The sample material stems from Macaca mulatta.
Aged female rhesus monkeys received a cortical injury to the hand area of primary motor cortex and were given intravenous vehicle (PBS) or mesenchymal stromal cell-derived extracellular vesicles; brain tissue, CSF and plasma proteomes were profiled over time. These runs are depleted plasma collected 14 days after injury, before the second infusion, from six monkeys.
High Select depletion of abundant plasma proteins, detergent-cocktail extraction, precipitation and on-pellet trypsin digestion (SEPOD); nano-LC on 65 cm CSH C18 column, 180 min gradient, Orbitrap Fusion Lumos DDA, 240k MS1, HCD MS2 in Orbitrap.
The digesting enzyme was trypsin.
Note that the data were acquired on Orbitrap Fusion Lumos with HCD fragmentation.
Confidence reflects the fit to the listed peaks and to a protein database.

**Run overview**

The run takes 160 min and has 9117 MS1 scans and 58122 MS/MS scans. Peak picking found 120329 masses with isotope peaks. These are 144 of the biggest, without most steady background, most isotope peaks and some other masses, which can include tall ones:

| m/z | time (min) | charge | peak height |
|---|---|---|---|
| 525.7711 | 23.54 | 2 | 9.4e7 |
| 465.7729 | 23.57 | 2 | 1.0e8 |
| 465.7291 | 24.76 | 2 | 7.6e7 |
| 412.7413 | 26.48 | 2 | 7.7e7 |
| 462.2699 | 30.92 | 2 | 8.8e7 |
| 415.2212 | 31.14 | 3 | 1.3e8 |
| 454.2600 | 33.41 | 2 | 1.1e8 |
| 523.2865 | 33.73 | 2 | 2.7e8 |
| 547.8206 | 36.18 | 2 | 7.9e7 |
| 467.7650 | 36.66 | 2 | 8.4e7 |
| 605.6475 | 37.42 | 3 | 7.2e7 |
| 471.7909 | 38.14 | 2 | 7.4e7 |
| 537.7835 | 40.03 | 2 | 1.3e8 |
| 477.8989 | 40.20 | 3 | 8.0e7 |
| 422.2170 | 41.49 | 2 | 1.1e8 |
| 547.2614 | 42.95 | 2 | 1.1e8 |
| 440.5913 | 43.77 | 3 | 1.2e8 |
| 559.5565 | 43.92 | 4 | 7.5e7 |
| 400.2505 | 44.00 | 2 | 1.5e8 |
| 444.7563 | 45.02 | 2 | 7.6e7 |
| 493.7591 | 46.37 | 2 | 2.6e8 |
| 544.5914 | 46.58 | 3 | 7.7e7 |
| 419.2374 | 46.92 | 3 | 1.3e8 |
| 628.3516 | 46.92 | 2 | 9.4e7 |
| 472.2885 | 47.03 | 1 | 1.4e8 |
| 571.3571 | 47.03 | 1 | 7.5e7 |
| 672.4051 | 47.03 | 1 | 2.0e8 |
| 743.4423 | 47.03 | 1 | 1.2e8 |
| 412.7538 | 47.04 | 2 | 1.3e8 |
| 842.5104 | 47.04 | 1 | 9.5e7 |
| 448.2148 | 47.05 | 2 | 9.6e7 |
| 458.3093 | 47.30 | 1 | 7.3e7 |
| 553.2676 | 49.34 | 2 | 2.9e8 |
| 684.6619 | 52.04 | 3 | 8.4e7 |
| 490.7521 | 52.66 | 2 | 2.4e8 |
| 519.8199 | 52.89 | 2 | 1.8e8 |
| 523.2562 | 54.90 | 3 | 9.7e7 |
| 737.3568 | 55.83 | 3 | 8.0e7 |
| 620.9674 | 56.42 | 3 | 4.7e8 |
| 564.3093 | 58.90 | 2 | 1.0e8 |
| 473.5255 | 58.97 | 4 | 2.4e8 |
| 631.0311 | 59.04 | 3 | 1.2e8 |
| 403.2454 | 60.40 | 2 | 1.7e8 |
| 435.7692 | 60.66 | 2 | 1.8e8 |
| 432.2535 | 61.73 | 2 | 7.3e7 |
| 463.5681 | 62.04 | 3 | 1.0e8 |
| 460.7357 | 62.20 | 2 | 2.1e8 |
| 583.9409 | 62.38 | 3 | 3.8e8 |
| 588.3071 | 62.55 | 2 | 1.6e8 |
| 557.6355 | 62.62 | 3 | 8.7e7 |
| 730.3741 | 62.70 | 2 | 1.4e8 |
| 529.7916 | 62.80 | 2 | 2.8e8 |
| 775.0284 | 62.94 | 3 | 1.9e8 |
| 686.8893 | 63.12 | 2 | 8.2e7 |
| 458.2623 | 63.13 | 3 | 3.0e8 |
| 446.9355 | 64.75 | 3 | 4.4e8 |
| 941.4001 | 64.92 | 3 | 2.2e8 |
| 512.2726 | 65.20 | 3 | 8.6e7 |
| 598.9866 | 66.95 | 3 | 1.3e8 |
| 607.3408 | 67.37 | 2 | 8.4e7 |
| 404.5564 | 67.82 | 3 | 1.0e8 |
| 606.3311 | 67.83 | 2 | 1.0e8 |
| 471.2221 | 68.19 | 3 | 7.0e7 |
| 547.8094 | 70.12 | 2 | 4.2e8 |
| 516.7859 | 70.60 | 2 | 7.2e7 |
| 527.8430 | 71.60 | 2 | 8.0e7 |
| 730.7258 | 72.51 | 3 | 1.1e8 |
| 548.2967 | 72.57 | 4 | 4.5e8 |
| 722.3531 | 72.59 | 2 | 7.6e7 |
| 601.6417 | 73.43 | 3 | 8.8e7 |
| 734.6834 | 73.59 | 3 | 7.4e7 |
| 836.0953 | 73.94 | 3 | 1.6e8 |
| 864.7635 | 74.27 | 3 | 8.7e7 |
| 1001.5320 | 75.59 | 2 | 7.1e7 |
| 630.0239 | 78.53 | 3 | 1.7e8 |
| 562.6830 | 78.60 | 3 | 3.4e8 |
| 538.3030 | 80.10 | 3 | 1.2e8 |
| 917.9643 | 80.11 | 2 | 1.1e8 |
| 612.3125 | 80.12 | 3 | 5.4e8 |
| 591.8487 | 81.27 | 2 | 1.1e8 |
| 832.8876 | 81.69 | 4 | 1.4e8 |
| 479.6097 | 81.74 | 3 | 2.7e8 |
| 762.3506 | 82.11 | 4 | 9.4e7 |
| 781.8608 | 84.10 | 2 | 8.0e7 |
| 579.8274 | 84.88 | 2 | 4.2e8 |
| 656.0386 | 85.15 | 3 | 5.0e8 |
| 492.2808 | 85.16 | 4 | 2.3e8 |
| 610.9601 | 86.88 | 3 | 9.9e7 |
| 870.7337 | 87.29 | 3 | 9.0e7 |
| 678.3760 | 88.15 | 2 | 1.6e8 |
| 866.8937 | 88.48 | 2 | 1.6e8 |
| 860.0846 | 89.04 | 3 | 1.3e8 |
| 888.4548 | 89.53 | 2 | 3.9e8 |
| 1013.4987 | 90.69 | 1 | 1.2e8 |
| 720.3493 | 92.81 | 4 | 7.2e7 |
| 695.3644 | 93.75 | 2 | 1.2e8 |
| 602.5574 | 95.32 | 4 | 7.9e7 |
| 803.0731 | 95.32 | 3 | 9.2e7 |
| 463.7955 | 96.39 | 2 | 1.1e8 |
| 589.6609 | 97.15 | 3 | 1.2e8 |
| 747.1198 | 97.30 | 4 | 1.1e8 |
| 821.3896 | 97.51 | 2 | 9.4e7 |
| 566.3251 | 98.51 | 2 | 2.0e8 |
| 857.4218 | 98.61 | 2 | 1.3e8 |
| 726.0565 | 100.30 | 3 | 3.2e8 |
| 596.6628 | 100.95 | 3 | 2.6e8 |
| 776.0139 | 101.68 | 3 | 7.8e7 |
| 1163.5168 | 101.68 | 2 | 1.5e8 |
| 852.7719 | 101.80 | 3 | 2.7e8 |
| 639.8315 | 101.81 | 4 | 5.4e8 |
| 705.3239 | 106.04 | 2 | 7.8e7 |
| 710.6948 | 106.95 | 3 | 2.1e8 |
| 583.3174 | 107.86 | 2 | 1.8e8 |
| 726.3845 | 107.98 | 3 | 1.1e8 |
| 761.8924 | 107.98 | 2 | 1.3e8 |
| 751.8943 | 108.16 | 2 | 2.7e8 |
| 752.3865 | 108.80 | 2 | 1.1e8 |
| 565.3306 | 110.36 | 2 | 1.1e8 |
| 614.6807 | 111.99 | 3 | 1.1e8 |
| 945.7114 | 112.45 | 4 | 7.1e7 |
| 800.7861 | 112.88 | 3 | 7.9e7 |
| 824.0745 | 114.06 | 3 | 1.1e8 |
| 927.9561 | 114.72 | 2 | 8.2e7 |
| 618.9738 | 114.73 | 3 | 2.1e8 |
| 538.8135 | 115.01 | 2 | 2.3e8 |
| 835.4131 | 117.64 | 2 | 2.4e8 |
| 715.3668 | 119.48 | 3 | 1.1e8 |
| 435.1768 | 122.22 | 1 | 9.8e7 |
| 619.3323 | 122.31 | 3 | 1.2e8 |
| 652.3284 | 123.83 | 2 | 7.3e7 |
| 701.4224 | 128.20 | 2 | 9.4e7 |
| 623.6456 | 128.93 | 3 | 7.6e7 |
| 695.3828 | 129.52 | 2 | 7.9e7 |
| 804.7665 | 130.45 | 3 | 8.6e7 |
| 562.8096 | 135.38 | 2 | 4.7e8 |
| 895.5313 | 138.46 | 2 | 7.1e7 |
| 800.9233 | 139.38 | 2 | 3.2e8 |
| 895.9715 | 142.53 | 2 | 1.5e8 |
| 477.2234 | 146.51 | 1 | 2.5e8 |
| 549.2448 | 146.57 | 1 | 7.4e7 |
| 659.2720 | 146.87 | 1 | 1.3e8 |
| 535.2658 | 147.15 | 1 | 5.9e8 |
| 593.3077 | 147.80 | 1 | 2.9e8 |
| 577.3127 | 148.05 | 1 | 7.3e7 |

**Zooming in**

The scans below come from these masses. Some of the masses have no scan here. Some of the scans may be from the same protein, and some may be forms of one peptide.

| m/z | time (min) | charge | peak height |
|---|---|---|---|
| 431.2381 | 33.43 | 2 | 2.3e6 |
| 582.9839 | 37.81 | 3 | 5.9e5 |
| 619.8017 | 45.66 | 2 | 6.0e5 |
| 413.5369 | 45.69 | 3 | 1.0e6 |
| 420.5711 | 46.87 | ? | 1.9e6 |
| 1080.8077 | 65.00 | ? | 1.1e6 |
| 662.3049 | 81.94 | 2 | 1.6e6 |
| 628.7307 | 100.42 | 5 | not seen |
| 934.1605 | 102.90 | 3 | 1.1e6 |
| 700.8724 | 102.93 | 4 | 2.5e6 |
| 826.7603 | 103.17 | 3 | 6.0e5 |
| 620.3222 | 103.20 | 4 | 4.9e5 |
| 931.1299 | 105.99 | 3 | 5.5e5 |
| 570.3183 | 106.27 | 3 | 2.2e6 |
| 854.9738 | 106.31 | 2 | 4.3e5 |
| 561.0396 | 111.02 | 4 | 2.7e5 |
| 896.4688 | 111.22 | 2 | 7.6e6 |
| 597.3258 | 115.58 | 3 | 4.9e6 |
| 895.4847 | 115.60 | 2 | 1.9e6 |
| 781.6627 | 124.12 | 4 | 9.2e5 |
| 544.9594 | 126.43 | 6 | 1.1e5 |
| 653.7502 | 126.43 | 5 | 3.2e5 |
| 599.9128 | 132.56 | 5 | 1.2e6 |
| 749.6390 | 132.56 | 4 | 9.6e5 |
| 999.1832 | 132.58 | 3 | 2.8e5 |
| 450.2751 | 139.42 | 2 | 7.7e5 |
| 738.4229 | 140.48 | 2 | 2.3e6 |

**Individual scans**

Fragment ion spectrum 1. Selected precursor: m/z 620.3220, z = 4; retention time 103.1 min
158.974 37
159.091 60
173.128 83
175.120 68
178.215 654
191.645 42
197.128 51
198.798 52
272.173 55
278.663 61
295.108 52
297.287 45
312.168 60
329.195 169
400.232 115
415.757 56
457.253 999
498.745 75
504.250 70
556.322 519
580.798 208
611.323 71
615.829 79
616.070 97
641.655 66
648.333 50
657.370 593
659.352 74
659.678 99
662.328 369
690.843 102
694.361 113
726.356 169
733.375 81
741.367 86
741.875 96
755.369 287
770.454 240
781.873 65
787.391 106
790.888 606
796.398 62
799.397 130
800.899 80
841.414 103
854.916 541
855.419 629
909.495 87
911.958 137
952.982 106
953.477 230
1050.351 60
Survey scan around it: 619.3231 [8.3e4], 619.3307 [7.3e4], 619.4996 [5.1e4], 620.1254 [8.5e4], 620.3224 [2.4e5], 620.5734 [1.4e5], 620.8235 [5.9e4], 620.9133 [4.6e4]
Proposed peptide: DGRPEIQLHNYWAQLTVGAGPR
Est. probability: 99%
From: Sex hormone-binding globulin (SHBG, F6Z7P7)
Ion assignments:
158.974 37 unknown
159.091 60 imm. W
173.128 83 unknown
175.120 68 y1
178.215 654 unknown
191.645 42 unknown
197.128 51 unknown
198.798 52 unknown
272.173 55 y2
278.663 61 y6^2+
295.108 52 unknown
297.287 45 unknown
312.168 60 y3-NH3
329.195 169 y3
400.232 115 y4
415.757 56 unknown
457.253 999 y5
498.745 75 unknown
504.250 70 unknown
556.322 519 y6
580.798 208 b10^2+
611.323 71 unknown
615.829 79 unknown
616.070 97 p-NH3^4+
641.655 66 b16^3+
648.333 50 unknown
657.370 593 y7
659.352 74 unknown
659.678 99 unknown
662.328 369 b11^2+
690.843 102 unknown
694.361 113 unknown
726.356 169 unknown
733.375 81 unknown
741.367 86 unknown
741.875 96 unknown
755.369 287 b12^2+
770.454 240 y8
781.873 65 unknown
787.391 106 unknown
790.888 606 b13^2+
796.398 62 b7
799.397 130 unknown
800.899 80 unknown
841.414 103 unknown
854.916 541 b14^2+
855.419 629 b14^2+ 13C
909.495 87 unknown
911.958 137 unknown
952.982 106 b16-H2O^2+
953.477 230 b16-NH3^2+
1050.351 60 unknown

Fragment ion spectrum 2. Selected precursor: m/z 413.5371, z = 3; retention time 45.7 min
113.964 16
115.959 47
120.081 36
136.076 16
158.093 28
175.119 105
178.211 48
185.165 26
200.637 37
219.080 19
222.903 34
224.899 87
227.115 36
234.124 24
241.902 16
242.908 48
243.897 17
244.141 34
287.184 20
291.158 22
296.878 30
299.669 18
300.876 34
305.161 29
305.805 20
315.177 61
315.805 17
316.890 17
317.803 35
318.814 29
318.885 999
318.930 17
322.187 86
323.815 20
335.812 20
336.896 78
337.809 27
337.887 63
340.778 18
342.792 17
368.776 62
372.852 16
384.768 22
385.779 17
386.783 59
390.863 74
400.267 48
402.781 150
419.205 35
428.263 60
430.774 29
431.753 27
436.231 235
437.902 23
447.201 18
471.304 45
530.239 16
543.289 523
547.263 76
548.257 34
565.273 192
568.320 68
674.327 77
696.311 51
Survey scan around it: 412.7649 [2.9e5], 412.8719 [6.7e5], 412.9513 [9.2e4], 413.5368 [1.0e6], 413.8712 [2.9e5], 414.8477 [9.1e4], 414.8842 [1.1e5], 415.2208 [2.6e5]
Proposed peptide: SRALDMENFR
Est. probability: 99%
From: Inter-alpha-trypsin inhibitor heavy chain 2 (EGK_19441, G7N1J8)
Ion assignments:
113.964 16 unknown
115.959 47 unknown
120.081 36 imm. F
136.076 16 unknown
158.093 28 b3^2+
175.119 105 y1
178.211 48 unknown
185.165 26 unknown
200.637 37 unknown
219.080 19 unknown
222.903 34 unknown
224.899 87 unknown
227.115 36 b2-NH3
234.124 24 unknown
241.902 16 unknown
242.908 48 unknown
243.897 17 unknown
244.141 34 b2
287.184 20 a3
291.158 22 unknown
296.878 30 unknown
299.669 18 unknown
300.876 34 unknown
305.161 29 y2-NH3
305.805 20 unknown
315.177 61 b3
315.805 17 unknown
316.890 17 unknown
317.803 35 unknown
318.814 29 unknown
318.885 999 unknown
318.930 17 unknown
322.187 86 y2
323.815 20 unknown
335.812 20 unknown
336.896 78 unknown
337.809 27 unknown
337.887 63 unknown
340.778 18 unknown
342.792 17 unknown
368.776 62 unknown
372.852 16 unknown
384.768 22 unknown
385.779 17 unknown
386.783 59 unknown
390.863 74 unknown
400.267 48 a4
402.781 150 unknown
419.205 35 y3-NH3
428.263 60 b4
430.774 29 unknown
431.753 27 unknown
436.231 235 y3
437.902 23 unknown
447.201 18 unknown
471.304 45 unknown
530.239 16 unknown
543.289 523 b5
547.263 76 y4-H2O
548.257 34 unknown
565.273 192 y4
568.320 68 unknown
674.327 77 b6
696.311 51 y5

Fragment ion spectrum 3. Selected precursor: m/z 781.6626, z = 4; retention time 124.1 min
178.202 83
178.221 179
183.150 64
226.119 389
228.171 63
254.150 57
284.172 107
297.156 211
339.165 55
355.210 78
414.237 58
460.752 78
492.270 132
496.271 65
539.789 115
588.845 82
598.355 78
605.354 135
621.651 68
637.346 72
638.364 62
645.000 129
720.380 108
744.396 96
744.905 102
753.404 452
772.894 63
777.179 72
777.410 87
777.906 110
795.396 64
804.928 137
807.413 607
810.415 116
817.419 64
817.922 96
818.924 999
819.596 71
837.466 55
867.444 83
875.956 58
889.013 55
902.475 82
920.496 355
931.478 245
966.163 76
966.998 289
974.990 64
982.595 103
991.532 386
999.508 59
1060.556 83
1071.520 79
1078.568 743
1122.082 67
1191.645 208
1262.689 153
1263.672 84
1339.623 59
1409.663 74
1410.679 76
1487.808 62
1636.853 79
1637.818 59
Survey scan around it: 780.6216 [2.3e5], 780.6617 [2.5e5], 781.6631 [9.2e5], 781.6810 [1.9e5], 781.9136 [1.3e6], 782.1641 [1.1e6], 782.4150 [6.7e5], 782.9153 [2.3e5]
Proposed peptide: KVADALTLAVGHVDDMPQALSALSDLHAHK
Est. probability: 99%
From: a variant or close relative of Hemoglobin subunit alpha (HBA, P63108)
Ion assignments:
178.202 83 unknown
178.221 179 unknown
183.150 64 unknown
226.119 389 int PQ
228.171 63 b2
254.150 57 unknown
284.172 107 y2
297.156 211 int PQA
339.165 55 unknown
355.210 78 y3
414.237 58 b4
460.752 78 y8^2+
492.270 132 y4
496.271 65 y9^2+
539.789 115 y10^2+
588.845 82 b12^2+
598.355 78 b6
605.354 135 y5
621.651 68 unknown
637.346 72 unknown
638.364 62 unknown
645.000 129 b19^3+
720.380 108 y6
744.396 96 y14^2+
744.905 102 unknown
753.404 452 b15^2+
772.894 63 unknown
777.179 72 unknown
777.410 87 p-NH3^4+
777.906 110 unknown
795.396 64 unknown
804.928 137 unknown
807.413 607 y7
810.415 116 b16-NH3^2+
817.419 64 unknown
817.922 96 unknown
818.924 999 b16^2+
819.596 71 unknown
837.466 55 unknown
867.444 83 b17^2+
875.956 58 unknown
889.013 55 unknown
902.475 82 unknown
920.496 355 y8
931.478 245 b18^2+
966.163 76 y28^3+
966.998 289 b19^2+
974.990 64 unknown
982.595 103 b10
991.532 386 y9
999.508 59 unknown
1060.556 83 y10-H2O
1071.520 79 y20^2+
1078.568 743 y10
1122.082 67 unknown
1191.645 208 y11
1262.689 153 y12
1263.672 84 unknown
1339.623 59 unknown
1409.663 74 unknown
1410.679 76 unknown
1487.808 62 y14
1636.853 79 b16
1637.818 59 unknown

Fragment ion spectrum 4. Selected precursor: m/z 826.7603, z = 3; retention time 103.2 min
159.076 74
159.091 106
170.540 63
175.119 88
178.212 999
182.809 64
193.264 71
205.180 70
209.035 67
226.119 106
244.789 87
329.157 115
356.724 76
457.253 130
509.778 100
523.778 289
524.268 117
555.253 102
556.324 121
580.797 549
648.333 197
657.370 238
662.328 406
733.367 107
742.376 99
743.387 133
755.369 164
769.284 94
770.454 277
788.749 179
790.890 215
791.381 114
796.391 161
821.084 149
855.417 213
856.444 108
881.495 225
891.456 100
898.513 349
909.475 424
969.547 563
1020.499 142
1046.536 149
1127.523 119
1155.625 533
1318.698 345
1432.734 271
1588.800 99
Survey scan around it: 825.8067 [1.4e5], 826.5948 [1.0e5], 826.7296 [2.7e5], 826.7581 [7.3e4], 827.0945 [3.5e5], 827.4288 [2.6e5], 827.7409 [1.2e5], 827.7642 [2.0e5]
Same neutral mass as scan 1, at another charge and at about the same time. The peaks in common include that scan's b11^2+, b12^2+, b13^2+, y1, y5, y6, y7 and y8.
Proposed peptide: DGRPEIQLHNYWAQLTVGAGPR
Est. probability: 99%
From: Sex hormone-binding globulin (SHBG, F6Z7P7)
Ion assignments:
159.076 74 unknown
159.091 106 imm. W
170.540 63 unknown
175.119 88 y1
178.212 999 unknown
182.809 64 unknown
193.264 71 unknown
205.180 70 unknown
209.035 67 unknown
226.119 106 int AGP
244.789 87 unknown
329.157 115 b3
356.724 76 unknown
457.253 130 y5
509.778 100 unknown
523.778 289 b9^2+
524.268 117 unknown
555.253 102 b5
556.324 121 y6
580.797 549 b10^2+
648.333 197 unknown
657.370 238 y7
662.328 406 b11^2+
733.367 107 unknown
742.376 99 unknown
743.387 133 unknown
755.369 164 b12^2+
769.284 94 unknown
770.454 277 y8
788.749 179 unknown
790.890 215 b13^2+
791.381 114 unknown
796.391 161 b7
821.084 149 p-NH3^3+
855.417 213 unknown
856.444 108 unknown
881.495 225 y9-NH3
891.456 100 b8-H2O
898.513 349 y9
909.475 424 b8
969.547 563 y10
1020.499 142 unknown
1046.536 149 b9
1127.523 119 unknown
1155.625 533 y11
1318.698 345 y12
1432.734 271 y13
1588.800 99 unknown

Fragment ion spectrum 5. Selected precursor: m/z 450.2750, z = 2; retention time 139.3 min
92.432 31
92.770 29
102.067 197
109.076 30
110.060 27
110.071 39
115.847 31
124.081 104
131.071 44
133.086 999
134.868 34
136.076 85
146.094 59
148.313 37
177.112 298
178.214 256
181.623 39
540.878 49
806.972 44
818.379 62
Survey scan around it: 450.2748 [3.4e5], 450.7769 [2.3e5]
Proposed peptide: unassigned

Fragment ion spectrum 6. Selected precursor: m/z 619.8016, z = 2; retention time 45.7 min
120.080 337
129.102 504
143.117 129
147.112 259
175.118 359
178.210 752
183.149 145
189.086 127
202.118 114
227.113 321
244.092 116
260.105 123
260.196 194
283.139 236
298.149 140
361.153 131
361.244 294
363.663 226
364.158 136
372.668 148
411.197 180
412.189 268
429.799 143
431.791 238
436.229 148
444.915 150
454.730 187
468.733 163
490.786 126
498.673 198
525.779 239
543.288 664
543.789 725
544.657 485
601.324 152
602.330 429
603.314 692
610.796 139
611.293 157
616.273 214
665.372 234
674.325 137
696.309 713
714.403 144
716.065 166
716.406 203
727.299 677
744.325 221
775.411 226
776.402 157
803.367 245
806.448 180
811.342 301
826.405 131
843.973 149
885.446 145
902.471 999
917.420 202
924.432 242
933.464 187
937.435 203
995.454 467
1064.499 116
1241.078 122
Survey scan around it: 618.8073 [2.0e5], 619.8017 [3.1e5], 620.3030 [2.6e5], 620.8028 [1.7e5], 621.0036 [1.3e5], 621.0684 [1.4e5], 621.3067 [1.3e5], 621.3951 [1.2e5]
The same neutral mass as scan 2, in a different charge state and at about the same time. Shared peaks include scan 2's b5, b6, y1, y3 and y5.
Proposed peptide: SRALDMENFR
Est. probability: 99%
From: Inter-alpha-trypsin inhibitor heavy chain 2 (EGK_19441, G7N1J8)
Ion assignments:
120.080 337 imm. F
129.102 504 unknown
143.117 129 unknown
147.112 259 unknown
175.118 359 y1
178.210 752 unknown
183.149 145 unknown
189.086 127 unknown
202.118 114 unknown
227.113 321 b2-NH3
244.092 116 unknown
260.105 123 unknown
260.196 194 unknown
283.139 236 unknown
298.149 140 b3-NH3
361.153 131 unknown
361.244 294 unknown
363.663 226 unknown
364.158 136 unknown
372.668 148 unknown
411.197 180 unknown
412.189 268 unknown
429.799 143 unknown
431.791 238 unknown
436.229 148 y3
444.915 150 unknown
454.730 187 unknown
468.733 163 unknown
490.786 126 unknown
498.673 198 unknown
525.779 239 unknown
543.288 664 b5
543.789 725 unknown
544.657 485 unknown
601.324 152 unknown
602.330 429 unknown
603.314 692 unknown
610.796 139 p-H2O^2+
611.293 157 p-NH3^2+
616.273 214 unknown
665.372 234 unknown
674.325 137 b6
696.309 713 y5
714.403 144 unknown
716.065 166 unknown
716.406 203 unknown
727.299 677 unknown
744.325 221 unknown
775.411 226 unknown
776.402 157 unknown
803.367 245 b7
806.448 180 unknown
811.342 301 y6
826.405 131 unknown
843.973 149 unknown
885.446 145 unknown
902.471 999 unknown
917.420 202 b8
924.432 242 y7
933.464 187 unknown
937.435 203 unknown
995.454 467 y8
1064.499 116 b9
1241.078 122 unknown

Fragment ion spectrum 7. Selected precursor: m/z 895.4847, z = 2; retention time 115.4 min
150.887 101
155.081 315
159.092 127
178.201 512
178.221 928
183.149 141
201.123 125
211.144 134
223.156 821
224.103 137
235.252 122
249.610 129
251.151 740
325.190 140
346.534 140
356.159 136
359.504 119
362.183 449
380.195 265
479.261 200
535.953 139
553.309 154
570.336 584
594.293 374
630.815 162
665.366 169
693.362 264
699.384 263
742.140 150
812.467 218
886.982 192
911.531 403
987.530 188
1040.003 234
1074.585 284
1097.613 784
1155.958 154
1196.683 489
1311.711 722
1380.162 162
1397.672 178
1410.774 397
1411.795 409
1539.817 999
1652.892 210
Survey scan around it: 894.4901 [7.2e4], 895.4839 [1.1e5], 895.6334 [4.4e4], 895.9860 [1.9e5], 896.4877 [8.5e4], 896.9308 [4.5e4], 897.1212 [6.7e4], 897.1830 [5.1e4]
Proposed peptide: HLEVDVWVIEPQGIR
Est. probability: 99%
From: Inter-alpha-trypsin inhibitor heavy chain 2 (EGK_19441, G7N1J8)
Ion assignments:
150.887 101 unknown
155.081 315 unknown
159.092 127 imm. W
178.201 512 unknown
178.221 928 unknown
183.149 141 unknown
201.123 125 unknown
211.144 134 unknown
223.156 821 a2
224.103 137 unknown
235.252 122 unknown
249.610 129 unknown
251.151 740 b2
325.190 140 unknown
346.534 140 unknown
356.159 136 unknown
359.504 119 unknown
362.183 449 b3-H2O
380.195 265 b3
479.261 200 b4
535.953 139 unknown
553.309 154 y5-NH3
570.336 584 y5
594.293 374 b5
630.815 162 unknown
665.366 169 a6
693.362 264 b6
699.384 263 y6
742.140 150 unknown
812.467 218 y7
886.982 192 p-NH3^2+
911.531 403 y8
987.530 188 unknown
1040.003 234 unknown
1074.585 284 unknown
1097.613 784 y9
1155.958 154 unknown
1196.683 489 y10
1311.711 722 y11
1380.162 162 unknown
1397.672 178 unknown
1410.774 397 y12
1411.795 409 unknown
1539.817 999 y13
1652.892 210 y14

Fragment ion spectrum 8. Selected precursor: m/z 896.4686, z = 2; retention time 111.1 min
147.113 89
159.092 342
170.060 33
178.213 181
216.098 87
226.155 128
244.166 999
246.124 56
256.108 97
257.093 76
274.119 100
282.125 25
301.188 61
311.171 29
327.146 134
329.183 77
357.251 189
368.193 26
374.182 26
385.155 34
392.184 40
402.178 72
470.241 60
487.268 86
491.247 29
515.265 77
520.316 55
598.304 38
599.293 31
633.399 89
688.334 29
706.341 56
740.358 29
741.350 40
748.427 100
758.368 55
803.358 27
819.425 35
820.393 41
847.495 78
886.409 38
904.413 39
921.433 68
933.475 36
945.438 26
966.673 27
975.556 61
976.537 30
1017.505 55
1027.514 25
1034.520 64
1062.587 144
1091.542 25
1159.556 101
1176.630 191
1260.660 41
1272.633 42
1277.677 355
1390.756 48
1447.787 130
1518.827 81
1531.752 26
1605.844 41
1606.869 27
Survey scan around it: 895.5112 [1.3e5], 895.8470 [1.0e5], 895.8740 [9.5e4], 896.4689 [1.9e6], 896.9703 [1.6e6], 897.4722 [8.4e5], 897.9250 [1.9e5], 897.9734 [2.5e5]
Proposed peptide: WSAGLTNSQVDLYIPK
Est. probability: 99%
From: Corticosteroid-binding globulin (SERPINA6, F7F6V9)
Ion assignments:
147.113 89 y1
159.092 342 imm. W
170.060 33 unknown
178.213 181 unknown
216.098 87 int TN
226.155 128 y2-H2O
244.166 999 y2
246.124 56 a2
256.108 97 b2-H2O
257.093 76 unknown
274.119 100 b2
282.125 25 unknown
301.188 61 unknown
311.171 29 int LTN-H2O
327.146 134 b3-H2O
329.183 77 int LTN
357.251 189 y3
368.193 26 unknown
374.182 26 a4
385.155 34 unknown
392.184 40 int DLY
402.178 72 b4
470.241 60 unknown
487.268 86 a5
491.247 29 unknown
515.265 77 b5
520.316 55 y4
598.304 38 b6-H2O
599.293 31 unknown
633.399 89 y5
688.334 29 unknown
706.341 56 unknown
740.358 29 unknown
741.350 40 unknown
748.427 100 y6
758.368 55 unknown
803.358 27 unknown
819.425 35 unknown
820.393 41 unknown
847.495 78 y7
886.409 38 unknown
904.413 39 unknown
921.433 68 unknown
933.475 36 unknown
945.438 26 b9
966.673 27 unknown
975.556 61 y8
976.537 30 unknown
1017.505 55 unknown
1027.514 25 unknown
1034.520 64 unknown
1062.587 144 y9
1091.542 25 unknown
1159.556 101 unknown
1176.630 191 y10
1260.660 41 y11-NH3
1272.633 42 b12
1277.677 355 y11
1390.756 48 y12
1447.787 130 y13
1518.827 81 y14
1531.752 26 b14-NH3
1605.844 41 y15
1606.869 27 unknown

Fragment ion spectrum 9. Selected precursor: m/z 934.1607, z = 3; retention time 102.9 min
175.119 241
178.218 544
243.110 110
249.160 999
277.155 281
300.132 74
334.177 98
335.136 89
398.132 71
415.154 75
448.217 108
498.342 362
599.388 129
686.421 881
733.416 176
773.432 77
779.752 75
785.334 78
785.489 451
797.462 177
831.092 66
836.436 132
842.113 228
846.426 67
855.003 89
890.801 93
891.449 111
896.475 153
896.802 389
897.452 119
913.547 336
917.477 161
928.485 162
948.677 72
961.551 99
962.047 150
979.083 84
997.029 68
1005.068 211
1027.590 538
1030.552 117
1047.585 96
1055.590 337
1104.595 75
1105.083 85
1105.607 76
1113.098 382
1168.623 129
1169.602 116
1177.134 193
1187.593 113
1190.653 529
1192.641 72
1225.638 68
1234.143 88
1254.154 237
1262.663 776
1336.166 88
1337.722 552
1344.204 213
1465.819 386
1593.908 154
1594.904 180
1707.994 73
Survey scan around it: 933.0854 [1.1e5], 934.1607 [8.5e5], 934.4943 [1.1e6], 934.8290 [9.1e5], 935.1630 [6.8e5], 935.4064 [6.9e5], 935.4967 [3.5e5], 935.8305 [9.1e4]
Proposed peptide: IYGNQDTSSQLKKFYNQVSTPLLR
Est. probability: 99%
From: Inter-alpha-trypsin inhibitor heavy chain 2 (EGK_19441, G7N1J8)
Ion assignments:
175.119 241 y1
178.218 544 unknown
243.110 110 int NQ
249.160 999 a2
277.155 281 b2
300.132 74 int GNQ
334.177 98 b3
335.136 89 int YGN
398.132 71 unknown
415.154 75 unknown
448.217 108 b4
498.342 362 y4
599.388 129 y5
686.421 881 y6
733.416 176 y12^2+
773.432 77 unknown
779.752 75 unknown
785.334 78 unknown
785.489 451 y7
797.462 177 y13^2+
831.092 66 unknown
836.436 132 unknown
842.113 228 y22^3+
846.426 67 unknown
855.003 89 unknown
890.801 93 unknown
891.449 111 unknown
896.475 153 unknown
896.802 389 unknown
897.452 119 unknown
913.547 336 y8
917.477 161 unknown
928.485 162 p-NH3^3+
948.677 72 unknown
961.551 99 y16^2+
962.047 150 y16^2+ 13C
979.083 84 unknown
997.029 68 unknown
1005.068 211 y17^2+
1027.590 538 y9
1030.552 117 unknown
1047.585 96 unknown
1055.590 337 y18^2+
1104.595 75 y19-NH3^2+
1105.083 85 unknown
1105.607 76 unknown
1113.098 382 y19^2+
1168.623 129 y20-NH3^2+
1169.602 116 unknown
1177.134 193 y20^2+
1187.593 113 unknown
1190.653 529 y10
1192.641 72 unknown
1225.638 68 y21-NH3^2+
1234.143 88 y21^2+
1254.154 237 y22-NH3^2+
1262.663 776 y22^2+
1336.166 88 unknown
1337.722 552 y11
1344.204 213 y23^2+
1465.819 386 y12
1593.908 154 y13
1594.904 180 y13 13C
1707.994 73 unknown

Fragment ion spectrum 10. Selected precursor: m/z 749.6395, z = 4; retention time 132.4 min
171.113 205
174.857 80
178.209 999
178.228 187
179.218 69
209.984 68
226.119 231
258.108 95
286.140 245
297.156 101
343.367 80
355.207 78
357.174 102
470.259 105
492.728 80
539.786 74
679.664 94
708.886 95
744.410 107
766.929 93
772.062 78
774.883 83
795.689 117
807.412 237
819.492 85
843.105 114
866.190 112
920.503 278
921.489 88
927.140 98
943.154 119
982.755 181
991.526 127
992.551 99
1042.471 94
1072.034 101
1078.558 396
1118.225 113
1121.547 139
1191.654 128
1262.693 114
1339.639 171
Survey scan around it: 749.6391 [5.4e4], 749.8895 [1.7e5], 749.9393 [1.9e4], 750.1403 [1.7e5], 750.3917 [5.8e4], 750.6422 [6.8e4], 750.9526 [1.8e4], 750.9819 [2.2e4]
Against scan 3, this peptide measures about 128.09 Da lighter. Recurring here: that scan's y3, y7, y8, y9, y10, y10^2+, y11 and y14^2+. Moved by the same mass: scan 3's b4 to 286.14 (b3 here), b6 to 470.26 (b5 here).
Proposed peptide: VADALTLAVGHVDDMPQALSALSDLHAHK
Est. probability: 90%
From: a variant or close relative of Hemoglobin subunit alpha (HBA, P63108)
Ion assignments:
171.113 205 b2
174.857 80 unknown
178.209 999 unknown
178.228 187 unknown
179.218 69 unknown
209.984 68 unknown
226.119 231 unknown
258.108 95 int ADA
286.140 245 b3
297.156 101 int PQA
343.367 80 unknown
355.207 78 y3
357.174 102 b4
470.259 105 b5
492.728 80 unknown
539.786 74 y10^2+
679.664 94 unknown
708.886 95 unknown
744.410 107 y14^2+
766.929 93 unknown
772.062 78 unknown
774.883 83 unknown
795.689 117 unknown
807.412 237 y7
819.492 85 unknown
843.105 114 unknown
866.190 112 unknown
920.503 278 y8
921.489 88 unknown
927.140 98 unknown
943.154 119 unknown
982.755 181 unknown
991.526 127 y9
992.551 99 unknown
1042.471 94 unknown
1072.034 101 unknown
1078.558 396 y10
1118.225 113 unknown
1121.547 139 unknown
1191.654 128 y11
1262.693 114 b13
1339.639 171 unknown

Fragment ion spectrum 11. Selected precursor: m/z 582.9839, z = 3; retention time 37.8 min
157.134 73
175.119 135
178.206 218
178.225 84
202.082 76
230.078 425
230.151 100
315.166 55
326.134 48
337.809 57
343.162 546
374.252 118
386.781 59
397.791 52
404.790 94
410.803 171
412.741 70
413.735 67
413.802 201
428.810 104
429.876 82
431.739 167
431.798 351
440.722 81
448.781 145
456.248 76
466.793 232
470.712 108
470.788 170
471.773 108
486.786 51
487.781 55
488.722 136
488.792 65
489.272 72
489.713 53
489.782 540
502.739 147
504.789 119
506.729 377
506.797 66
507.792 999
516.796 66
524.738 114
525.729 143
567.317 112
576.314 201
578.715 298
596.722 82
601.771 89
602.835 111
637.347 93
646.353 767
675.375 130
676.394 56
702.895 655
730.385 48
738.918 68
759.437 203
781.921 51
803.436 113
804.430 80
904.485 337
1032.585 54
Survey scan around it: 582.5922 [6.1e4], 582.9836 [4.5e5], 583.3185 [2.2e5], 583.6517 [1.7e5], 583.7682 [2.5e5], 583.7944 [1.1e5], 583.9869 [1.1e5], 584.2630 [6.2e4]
Proposed peptide: NDLISATKTQVSDAKR
Est. probability: 99%
From: Inter-alpha-trypsin inhibitor heavy chain 2 (EGK_19441, G7N1J8)
Ion assignments:
157.134 73 unknown
175.119 135 y1
178.206 218 unknown
178.225 84 unknown
202.082 76 a2
230.078 425 b2
230.151 100 int TK
315.166 55 a3
326.134 48 b3-NH3
337.809 57 unknown
343.162 546 b3
374.252 118 y3
386.781 59 unknown
397.791 52 unknown
404.790 94 unknown
410.803 171 unknown
412.741 70 unknown
413.735 67 unknown
413.802 201 unknown
428.810 104 unknown
429.876 82 unknown
431.739 167 unknown
431.798 351 unknown
440.722 81 unknown
448.781 145 unknown
456.248 76 b4
466.793 232 unknown
470.712 108 unknown
470.788 170 unknown
471.773 108 unknown
486.786 51 unknown
487.781 55 unknown
488.722 136 unknown
488.792 65 unknown
489.272 72 y4
489.713 53 unknown
489.782 540 unknown
502.739 147 unknown
504.789 119 unknown
506.729 377 unknown
506.797 66 unknown
507.792 999 y9-H2O^2+
516.796 66 y9^2+
524.738 114 unknown
525.729 143 unknown
567.317 112 y10^2+
576.314 201 y5
578.715 298 unknown
596.722 82 unknown
601.771 89 unknown
602.835 111 y11^2+
637.347 93 y12-H2O^2+
646.353 767 y12^2+
675.375 130 y6
676.394 56 unknown
702.895 655 y13^2+
730.385 48 unknown
738.918 68 unknown
759.437 203 y14^2+
781.921 51 unknown
803.436 113 y7
804.430 80 unknown
904.485 337 y8
1032.585 54 y9

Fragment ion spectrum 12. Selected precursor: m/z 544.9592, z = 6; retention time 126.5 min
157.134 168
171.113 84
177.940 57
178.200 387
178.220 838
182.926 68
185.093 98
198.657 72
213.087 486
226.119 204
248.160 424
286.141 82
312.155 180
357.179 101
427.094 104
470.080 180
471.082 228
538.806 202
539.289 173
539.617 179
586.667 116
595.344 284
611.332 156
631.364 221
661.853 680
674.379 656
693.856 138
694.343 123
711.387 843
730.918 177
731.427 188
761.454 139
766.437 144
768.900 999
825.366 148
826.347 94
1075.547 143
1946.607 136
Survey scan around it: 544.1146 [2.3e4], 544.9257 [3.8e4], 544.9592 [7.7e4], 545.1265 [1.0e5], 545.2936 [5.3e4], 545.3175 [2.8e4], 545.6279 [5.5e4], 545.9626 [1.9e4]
Relative to scan 10, the neutral mass is about 269.18 Da heavier. The peaks in common include scan 10's b2, b3 and b4. Shifted by that mass, divided by the ion's charge: that scan's y10^2+ to 674.38 (y12^2+ here).
Proposed peptide: VADALTLAVGHVDDMPQALSALSDLHAHKLR
Est. probability: 90%
From: a variant or close relative of Hemoglobin subunit alpha (HBA, P63108)
Ion assignments:
157.134 168 unknown
171.113 84 b2
177.940 57 unknown
178.200 387 unknown
178.220 838 unknown
182.926 68 unknown
185.093 98 unknown
198.657 72 unknown
213.087 486 unknown
226.119 204 unknown
248.160 424 unknown
286.141 82 b3
312.155 180 unknown
357.179 101 b4
427.094 104 unknown
470.080 180 unknown
471.082 228 unknown
538.806 202 y9^2+
539.289 173 unknown
539.617 179 unknown
586.667 116 unknown
595.344 284 y10^2+
611.332 156 unknown
631.364 221 unknown
661.853 680 unknown
674.379 656 y12^2+
693.856 138 unknown
694.343 123 unknown
711.387 843 unknown
730.918 177 y13^2+
731.427 188 unknown
761.454 139 y6
766.437 144 y14^2+
768.900 999 unknown
825.366 148 unknown
826.347 94 unknown
1075.547 143 unknown
1946.607 136 unknown

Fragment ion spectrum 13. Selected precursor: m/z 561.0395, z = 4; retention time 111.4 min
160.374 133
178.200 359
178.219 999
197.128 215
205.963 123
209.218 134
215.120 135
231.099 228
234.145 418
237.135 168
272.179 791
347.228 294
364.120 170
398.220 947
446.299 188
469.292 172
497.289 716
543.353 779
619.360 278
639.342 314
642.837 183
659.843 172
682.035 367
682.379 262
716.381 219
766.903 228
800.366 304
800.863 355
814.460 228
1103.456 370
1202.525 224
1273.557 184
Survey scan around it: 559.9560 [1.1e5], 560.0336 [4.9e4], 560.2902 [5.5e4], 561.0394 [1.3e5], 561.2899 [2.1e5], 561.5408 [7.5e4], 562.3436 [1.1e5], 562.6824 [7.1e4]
Proposed peptide: FLHVPDTFEGHFDGVPVISK
Est. probability: 99%
From: Inter-alpha-trypsin inhibitor heavy chain 2 (EGK_19441, G7N1J8)
Ion assignments:
160.374 133 unknown
178.200 359 unknown
178.219 999 unknown
197.128 215 int VP
205.963 123 unknown
209.218 134 unknown
215.120 135 unknown
231.099 228 unknown
234.145 418 y2
237.135 168 int HV
272.179 791 y5^2+
347.228 294 y3
364.120 170 unknown
398.220 947 b3
446.299 188 y4
469.292 172 a4
497.289 716 b4
543.353 779 y5
619.360 278 unknown
639.342 314 unknown
642.837 183 y12^2+
659.843 172 unknown
682.035 367 unknown
682.379 262 unknown
716.381 219 unknown
766.903 228 y14^2+
800.366 304 b14^2+
800.863 355 b14^2+ 13C
814.460 228 y8
1103.456 370 unknown
1202.525 224 unknown
1273.557 184 unknown

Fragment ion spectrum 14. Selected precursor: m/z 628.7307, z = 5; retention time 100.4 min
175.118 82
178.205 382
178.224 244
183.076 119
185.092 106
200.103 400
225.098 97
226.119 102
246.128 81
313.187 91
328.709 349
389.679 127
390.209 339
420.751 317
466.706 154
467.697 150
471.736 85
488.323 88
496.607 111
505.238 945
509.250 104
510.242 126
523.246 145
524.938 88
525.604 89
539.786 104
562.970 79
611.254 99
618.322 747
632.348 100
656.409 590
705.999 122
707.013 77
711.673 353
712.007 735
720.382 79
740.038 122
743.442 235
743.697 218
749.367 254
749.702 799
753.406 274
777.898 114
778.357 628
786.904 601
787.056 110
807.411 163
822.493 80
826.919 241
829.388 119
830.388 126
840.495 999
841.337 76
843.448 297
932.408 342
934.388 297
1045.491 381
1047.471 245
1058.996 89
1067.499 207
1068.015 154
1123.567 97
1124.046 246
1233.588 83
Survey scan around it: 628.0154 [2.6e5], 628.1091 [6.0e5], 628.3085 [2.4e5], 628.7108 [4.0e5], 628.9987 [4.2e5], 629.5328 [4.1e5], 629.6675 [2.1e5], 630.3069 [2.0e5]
Compared with scan 3, the neutral mass is about 16.00 Da heavier. The peaks in common include that scan's b15^2+, y6, y7 and y10^2+. Shifted by that mass, divided by the ion's charge: that scan's b16^2+ to 826.92.
Proposed peptide: KVADALTLAVGHVDDM[Oxidation]PQALSALSDLHAHK
Est. probability: 60%
Alternatives: something unlisted, probability 40%
From: a variant or close relative of Hemoglobin subunit alpha (HBA, P63108), if the peptide is right
Ion assignments:
175.118 82 unknown
178.205 382 unknown
178.224 244 unknown
183.076 119 unknown
185.092 106 unknown
200.103 400 unknown
225.098 97 unknown
226.119 102 unknown
246.128 81 unknown
313.187 91 unknown
328.709 349 unknown
389.679 127 unknown
390.209 339 unknown
420.751 317 unknown
466.706 154 unknown
467.697 150 unknown
471.736 85 unknown
488.323 88 unknown
496.607 111 y14^3+
505.238 945 unknown
509.250 104 unknown
510.242 126 unknown
523.246 145 unknown
524.938 88 unknown
525.604 89 unknown
539.786 104 y10^2+
562.970 79 unknown
611.254 99 unknown
618.322 747 unknown
632.348 100 unknown
656.409 590 unknown
705.999 122 unknown
707.013 77 unknown
711.673 353 unknown
712.007 735 unknown
720.382 79 y6
740.038 122 unknown
743.442 235 unknown
743.697 218 unknown
749.367 254 unknown
749.702 799 unknown
753.406 274 b15^2+
777.898 114 unknown
778.357 628 unknown
786.904 601 unknown
787.056 110 unknown
807.411 163 y7
822.493 80 unknown
826.919 241 b16^2+
829.388 119 unknown
830.388 126 unknown
840.495 999 unknown
841.337 76 unknown
843.448 297 unknown
932.408 342 unknown
934.388 297 unknown
1045.491 381 unknown
1047.471 245 unknown
1058.996 89 unknown
1067.499 207 unknown
1068.015 154 unknown
1123.567 97 unknown
1124.046 246 unknown
1233.588 83 unknown
Likely co-fragmented peptide: HSTIFENLANKADRDQYELLC[Carbamidomethyl]LDNTR [z=5] - 175.12 [y1] | 225.10 [b2] | 390.21 [y3] | 505.24 [y4] | 618.32 [y5] | 778.36 [y6] | 829.39 [b7]

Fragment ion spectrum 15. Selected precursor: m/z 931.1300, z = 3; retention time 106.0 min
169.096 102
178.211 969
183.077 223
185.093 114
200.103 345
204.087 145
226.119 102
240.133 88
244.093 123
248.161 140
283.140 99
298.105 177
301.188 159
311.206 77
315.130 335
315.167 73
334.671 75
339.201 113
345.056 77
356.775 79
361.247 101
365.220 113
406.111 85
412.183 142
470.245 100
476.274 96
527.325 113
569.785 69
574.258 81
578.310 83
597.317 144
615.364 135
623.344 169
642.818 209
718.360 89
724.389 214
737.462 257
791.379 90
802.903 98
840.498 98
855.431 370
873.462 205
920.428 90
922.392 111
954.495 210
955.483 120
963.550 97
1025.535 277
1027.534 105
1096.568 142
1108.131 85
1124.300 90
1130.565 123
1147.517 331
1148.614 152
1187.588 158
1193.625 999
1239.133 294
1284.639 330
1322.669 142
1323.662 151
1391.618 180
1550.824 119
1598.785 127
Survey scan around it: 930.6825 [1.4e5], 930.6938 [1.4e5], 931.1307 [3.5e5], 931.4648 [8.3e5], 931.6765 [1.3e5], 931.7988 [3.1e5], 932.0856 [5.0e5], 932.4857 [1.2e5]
Proposed peptide: AQDPPAVHLSNGPGQEPAAVMTFDLTK
Est. probability: 99%
From: Sex hormone-binding globulin (SHBG, F6Z7P7)
Ion assignments:
169.096 102 int PA
178.211 969 unknown
183.077 223 b2-NH3
185.093 114 unknown
200.103 345 b2
204.087 145 unknown
226.119 102 unknown
240.133 88 int PAA
244.093 123 int QD
248.161 140 y2
283.140 99 int PGQ
298.105 177 b3-NH3
301.188 159 unknown
311.206 77 unknown
315.130 335 b3
315.167 73 int LSN
334.671 75 unknown
339.201 113 int PAAV
345.056 77 unknown
356.775 79 unknown
361.247 101 y3
365.220 113 int PPAV
406.111 85 unknown
412.183 142 b4
470.245 100 int PAAVM
476.274 96 y4
527.325 113 unknown
569.785 69 unknown
574.258 81 unknown
578.310 83 unknown
597.317 144 y11^2+
615.364 135 int PPAVHL
623.344 169 y5
642.818 209 b13^2+
718.360 89 unknown
724.389 214 y6
737.462 257 unknown
791.379 90 b16-NH3^2+
802.903 98 y15^2+
840.498 98 unknown
855.431 370 y7
873.462 205 unknown
920.428 90 unknown
922.392 111 unknown
954.495 210 y8
955.483 120 unknown
963.550 97 unknown
1025.535 277 y9
1027.534 105 unknown
1096.568 142 y10
1108.131 85 unknown
1124.300 90 unknown
1130.565 123 b11
1147.517 331 unknown
1148.614 152 unknown
1187.588 158 b12
1193.625 999 y11
1239.133 294 y24^2+
1284.639 330 b13
1322.669 142 y12
1323.662 151 b14-H2O
1391.618 180 unknown
1550.824 119 unknown
1598.785 127 unknown

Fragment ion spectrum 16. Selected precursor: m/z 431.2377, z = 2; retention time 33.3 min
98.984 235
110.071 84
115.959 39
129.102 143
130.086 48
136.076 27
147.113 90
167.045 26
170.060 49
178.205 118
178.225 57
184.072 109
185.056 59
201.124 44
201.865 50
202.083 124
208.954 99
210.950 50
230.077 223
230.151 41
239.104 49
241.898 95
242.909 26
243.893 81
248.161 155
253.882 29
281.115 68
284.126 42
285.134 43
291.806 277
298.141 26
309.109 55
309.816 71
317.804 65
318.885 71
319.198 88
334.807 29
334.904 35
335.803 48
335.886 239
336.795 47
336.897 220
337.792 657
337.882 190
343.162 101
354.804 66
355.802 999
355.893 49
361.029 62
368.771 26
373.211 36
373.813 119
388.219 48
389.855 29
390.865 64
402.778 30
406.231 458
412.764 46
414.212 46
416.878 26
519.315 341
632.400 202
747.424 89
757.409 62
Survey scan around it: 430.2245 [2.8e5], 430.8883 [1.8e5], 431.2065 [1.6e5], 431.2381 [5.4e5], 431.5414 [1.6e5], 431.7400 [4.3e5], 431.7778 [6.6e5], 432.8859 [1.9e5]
Compared with scan 11, the neutral mass is about 885.47 Da lighter. Recurring here: that scan's b2 and b3. Shifted by that mass: that scan's y9 to 147.11 (y1 here).
Proposed peptide: NDLISATK
Est. probability: 99%
From: Inter-alpha-trypsin inhibitor heavy chain 2 (EGK_19441, G7N1J8)
Ion assignments:
98.984 235 unknown
110.071 84 unknown
115.959 39 unknown
129.102 143 y1-H2O
130.086 48 y1-NH3
136.076 27 unknown
147.113 90 y1
167.045 26 unknown
170.060 49 unknown
178.205 118 unknown
178.225 57 unknown
184.072 109 unknown
185.056 59 unknown
201.124 44 unknown
201.865 50 unknown
202.083 124 a2
208.954 99 unknown
210.950 50 unknown
230.077 223 b2
230.151 41 y2-H2O
239.104 49 unknown
241.898 95 unknown
242.909 26 unknown
243.893 81 unknown
248.161 155 y2
253.882 29 unknown
281.115 68 unknown
284.126 42 unknown
285.134 43 unknown
291.806 277 unknown
298.141 26 unknown
309.109 55 unknown
309.816 71 unknown
317.804 65 unknown
318.885 71 unknown
319.198 88 y3
334.807 29 unknown
334.904 35 unknown
335.803 48 unknown
335.886 239 unknown
336.795 47 unknown
336.897 220 unknown
337.792 657 unknown
337.882 190 unknown
343.162 101 b3
354.804 66 unknown
355.802 999 unknown
355.893 49 unknown
361.029 62 unknown
368.771 26 unknown
373.211 36 int ISAT
373.813 119 unknown
388.219 48 y4-H2O
389.855 29 unknown
390.865 64 unknown
402.778 30 unknown
406.231 458 y4
412.764 46 unknown
414.212 46 unknown
416.878 26 unknown
519.315 341 y5
632.400 202 y6
747.424 89 y7
757.409 62 unknown

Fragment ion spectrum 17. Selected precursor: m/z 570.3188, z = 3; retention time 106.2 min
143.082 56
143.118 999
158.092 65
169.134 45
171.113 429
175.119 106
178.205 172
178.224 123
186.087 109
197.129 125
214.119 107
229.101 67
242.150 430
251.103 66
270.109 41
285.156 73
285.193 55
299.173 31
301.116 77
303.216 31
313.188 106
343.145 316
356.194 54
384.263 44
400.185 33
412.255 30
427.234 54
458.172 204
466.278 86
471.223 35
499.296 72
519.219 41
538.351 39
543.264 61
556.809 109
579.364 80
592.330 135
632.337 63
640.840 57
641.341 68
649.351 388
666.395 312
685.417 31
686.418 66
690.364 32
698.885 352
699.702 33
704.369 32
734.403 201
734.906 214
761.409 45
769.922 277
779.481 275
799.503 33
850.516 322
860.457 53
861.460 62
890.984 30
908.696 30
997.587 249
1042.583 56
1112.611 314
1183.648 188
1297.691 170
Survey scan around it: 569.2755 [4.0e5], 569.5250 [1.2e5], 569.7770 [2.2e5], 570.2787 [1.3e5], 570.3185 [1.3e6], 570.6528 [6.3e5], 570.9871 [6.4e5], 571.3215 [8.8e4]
Proposed peptide: GLAAVNADFALSLYKR
Est. probability: 99%
From: Corticosteroid-binding globulin (SERPINA6, F7F6V9)
Ion assignments:
143.082 56 int AA
143.118 999 a2
158.092 65 y1-NH3
169.134 45 unknown
171.113 429 b2
175.119 106 y1
178.205 172 unknown
178.224 123 unknown
186.087 109 int NA
197.129 125 unknown
214.119 107 int VN
229.101 67 unknown
242.150 430 b3
251.103 66 unknown
270.109 41 unknown
285.156 73 int AVN
285.193 55 a4
299.173 31 unknown
301.116 77 int NAD
303.216 31 y2
313.188 106 b4
343.145 316 unknown
356.194 54 int AAVN
384.263 44 a5
400.185 33 int VNAD
412.255 30 b5
427.234 54 unknown
458.172 204 unknown
466.278 86 y3
471.223 35 unknown
499.296 72 y8^2+
519.219 41 unknown
538.351 39 unknown
543.264 61 unknown
556.809 109 y9^2+
579.364 80 y4
592.330 135 y10^2+
632.337 63 unknown
640.840 57 y11-NH3^2+
641.341 68 y11-NH3^2+ 13C
649.351 388 y11^2+
666.395 312 y5
685.417 31 unknown
686.418 66 unknown
690.364 32 y12-NH3^2+
698.885 352 y12^2+
699.702 33 unknown
704.369 32 unknown
734.403 201 y13^2+
734.906 214 y13^2+ 13C
761.409 45 y14-NH3^2+
769.922 277 y14^2+
779.481 275 y6
799.503 33 unknown
850.516 322 y7
860.457 53 unknown
861.460 62 unknown
890.984 30 unknown
908.696 30 unknown
997.587 249 y8
1042.583 56 unknown
1112.611 314 y9
1183.648 188 y10
1297.691 170 y11

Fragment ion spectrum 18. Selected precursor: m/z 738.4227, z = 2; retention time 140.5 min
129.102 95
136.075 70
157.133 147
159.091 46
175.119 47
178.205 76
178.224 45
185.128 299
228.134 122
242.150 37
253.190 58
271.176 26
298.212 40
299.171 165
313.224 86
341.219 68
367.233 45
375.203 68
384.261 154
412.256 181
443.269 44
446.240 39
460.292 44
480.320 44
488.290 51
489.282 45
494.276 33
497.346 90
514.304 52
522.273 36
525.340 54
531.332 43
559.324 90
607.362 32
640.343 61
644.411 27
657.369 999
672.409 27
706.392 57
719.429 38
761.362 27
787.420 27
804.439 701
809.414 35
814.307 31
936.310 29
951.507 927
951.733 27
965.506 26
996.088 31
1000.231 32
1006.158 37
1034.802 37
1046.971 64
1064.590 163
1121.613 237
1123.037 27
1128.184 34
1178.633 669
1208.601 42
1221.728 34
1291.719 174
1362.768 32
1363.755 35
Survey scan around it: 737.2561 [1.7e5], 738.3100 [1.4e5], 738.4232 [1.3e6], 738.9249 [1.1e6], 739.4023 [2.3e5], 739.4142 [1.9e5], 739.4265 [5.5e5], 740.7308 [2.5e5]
Proposed peptide: IALGGLFFPASNLR
Est. probability: 99%
From: Sex hormone-binding globulin (SHBG, F6Z7P7)
Ion assignments:
129.102 95 unknown
136.075 70 unknown
157.133 147 a2
159.091 46 unknown
175.119 47 y1
178.205 76 unknown
178.224 45 unknown
185.128 299 b2
228.134 122 int NL
242.150 37 int ALG
253.190 58 unknown
271.176 26 y2-NH3
298.212 40 b3
299.171 165 int ALGG
313.224 86 unknown
341.219 68 int LGGL
367.233 45 unknown
375.203 68 int GGLF
384.261 154 a5
412.256 181 b5
443.269 44 unknown
446.240 39 unknown
460.292 44 unknown
480.320 44 unknown
488.290 51 unknown
489.282 45 y4
494.276 33 unknown
497.346 90 a6
514.304 52 unknown
522.273 36 unknown
525.340 54 b6
531.332 43 unknown
559.324 90 unknown
607.362 32 unknown
640.343 61 y6-NH3
644.411 27 a7
657.369 999 y6
672.409 27 b7
706.392 57 unknown
719.429 38 unknown
761.362 27 unknown
787.420 27 unknown
804.439 701 y7
809.414 35 unknown
814.307 31 unknown
936.310 29 unknown
951.507 927 y8
951.733 27 unknown
965.506 26 unknown
996.088 31 unknown
1000.231 32 unknown
1006.158 37 unknown
1034.802 37 unknown
1046.971 64 unknown
1064.590 163 y9
1121.613 237 y10
1123.037 27 unknown
1128.184 34 unknown
1178.633 669 y11
1208.601 42 unknown
1221.728 34 unknown
1291.719 174 y12
1362.768 32 unknown
1363.755 35 unknown

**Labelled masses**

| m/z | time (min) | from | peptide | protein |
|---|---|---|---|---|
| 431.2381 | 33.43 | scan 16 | NDLISATK | Inter-alpha-trypsin inhibitor heavy chain 2 (G7N1J8) |
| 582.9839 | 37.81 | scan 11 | NDLISATKTQVSDAKR | Inter-alpha-trypsin inhibitor heavy chain 2 (G7N1J8) |
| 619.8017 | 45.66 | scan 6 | SRALDMENFR | Inter-alpha-trypsin inhibitor heavy chain 2 (G7N1J8) |
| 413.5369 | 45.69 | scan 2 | SRALDMENFR | Inter-alpha-trypsin inhibitor heavy chain 2 (G7N1J8) |
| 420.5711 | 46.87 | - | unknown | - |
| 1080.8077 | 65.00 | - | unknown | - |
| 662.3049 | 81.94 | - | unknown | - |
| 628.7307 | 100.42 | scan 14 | KVADALTLAVGHVDDM[Oxidation]PQALSALSDLHAHK (uncertain) | a variant or close relative of HBA, if the peptide is right |
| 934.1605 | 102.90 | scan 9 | IYGNQDTSSQLKKFYNQVSTPLLR | Inter-alpha-trypsin inhibitor heavy chain 2 (G7N1J8) |
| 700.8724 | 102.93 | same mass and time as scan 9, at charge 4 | IYGNQDTSSQLKKFYNQVSTPLLR | Inter-alpha-trypsin inhibitor heavy chain 2 (G7N1J8) |
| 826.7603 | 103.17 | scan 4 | DGRPEIQLHNYWAQLTVGAGPR | SHBG |
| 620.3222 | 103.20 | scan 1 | DGRPEIQLHNYWAQLTVGAGPR | SHBG |
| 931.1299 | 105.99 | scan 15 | AQDPPAVHLSNGPGQEPAAVMTFDLTK | SHBG |
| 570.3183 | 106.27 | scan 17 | GLAAVNADFALSLYKR | SERPINA6 |
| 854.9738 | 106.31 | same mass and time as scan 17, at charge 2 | GLAAVNADFALSLYKR | SERPINA6 |
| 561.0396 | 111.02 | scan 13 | FLHVPDTFEGHFDGVPVISK | Inter-alpha-trypsin inhibitor heavy chain 2 (G7N1J8) |
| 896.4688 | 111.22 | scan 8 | WSAGLTNSQVDLYIPK | SERPINA6 |
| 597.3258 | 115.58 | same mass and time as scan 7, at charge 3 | HLEVDVWVIEPQGIR | Inter-alpha-trypsin inhibitor heavy chain 2 (G7N1J8) |
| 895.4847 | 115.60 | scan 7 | HLEVDVWVIEPQGIR | Inter-alpha-trypsin inhibitor heavy chain 2 (G7N1J8) |
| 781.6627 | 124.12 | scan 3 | KVADALTLAVGHVDDMPQALSALSDLHAHK | a variant or close relative of HBA |
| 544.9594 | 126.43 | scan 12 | VADALTLAVGHVDDMPQALSALSDLHAHKLR | a variant or close relative of HBA |
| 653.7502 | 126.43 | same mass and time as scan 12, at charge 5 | VADALTLAVGHVDDMPQALSALSDLHAHKLR | a variant or close relative of HBA |
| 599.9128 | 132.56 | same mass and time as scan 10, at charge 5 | VADALTLAVGHVDDMPQALSALSDLHAHK | a variant or close relative of HBA |
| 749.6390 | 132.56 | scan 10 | VADALTLAVGHVDDMPQALSALSDLHAHK | a variant or close relative of HBA |
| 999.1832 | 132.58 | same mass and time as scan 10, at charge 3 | VADALTLAVGHVDDMPQALSALSDLHAHK | a variant or close relative of HBA |
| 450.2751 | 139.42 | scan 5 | unknown | - |
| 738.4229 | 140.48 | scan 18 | IALGGLFFPASNLR | SHBG |

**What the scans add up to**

- Scans 1, 4, 15 and 18: 3 peptides of Sex hormone-binding globulin (SHBG, F6Z7P7). These scans cover residues 129-155, 195-216 and 263-276 of its 495 residues.
- Scans 2, 6, 7, 9, 11, 13 and 16: 6 peptides of Inter-alpha-trypsin inhibitor heavy chain 2 (EGK_19441, G7N1J8). These scans cover residues 157-166, 208-242, 360-375 and 478-501 of its 947 residues.
- Scans 3, 10 and 12: 3 peptides of Hemoglobin subunit alpha (HBA, P63108) or of its close relatives. Scan 14 may belong here too.
- Scans 8 and 17: 2 peptides of Corticosteroid-binding globulin (SERPINA6, F7F6V9). These scans cover residues 38-53 and 287-302 of its 404 residues.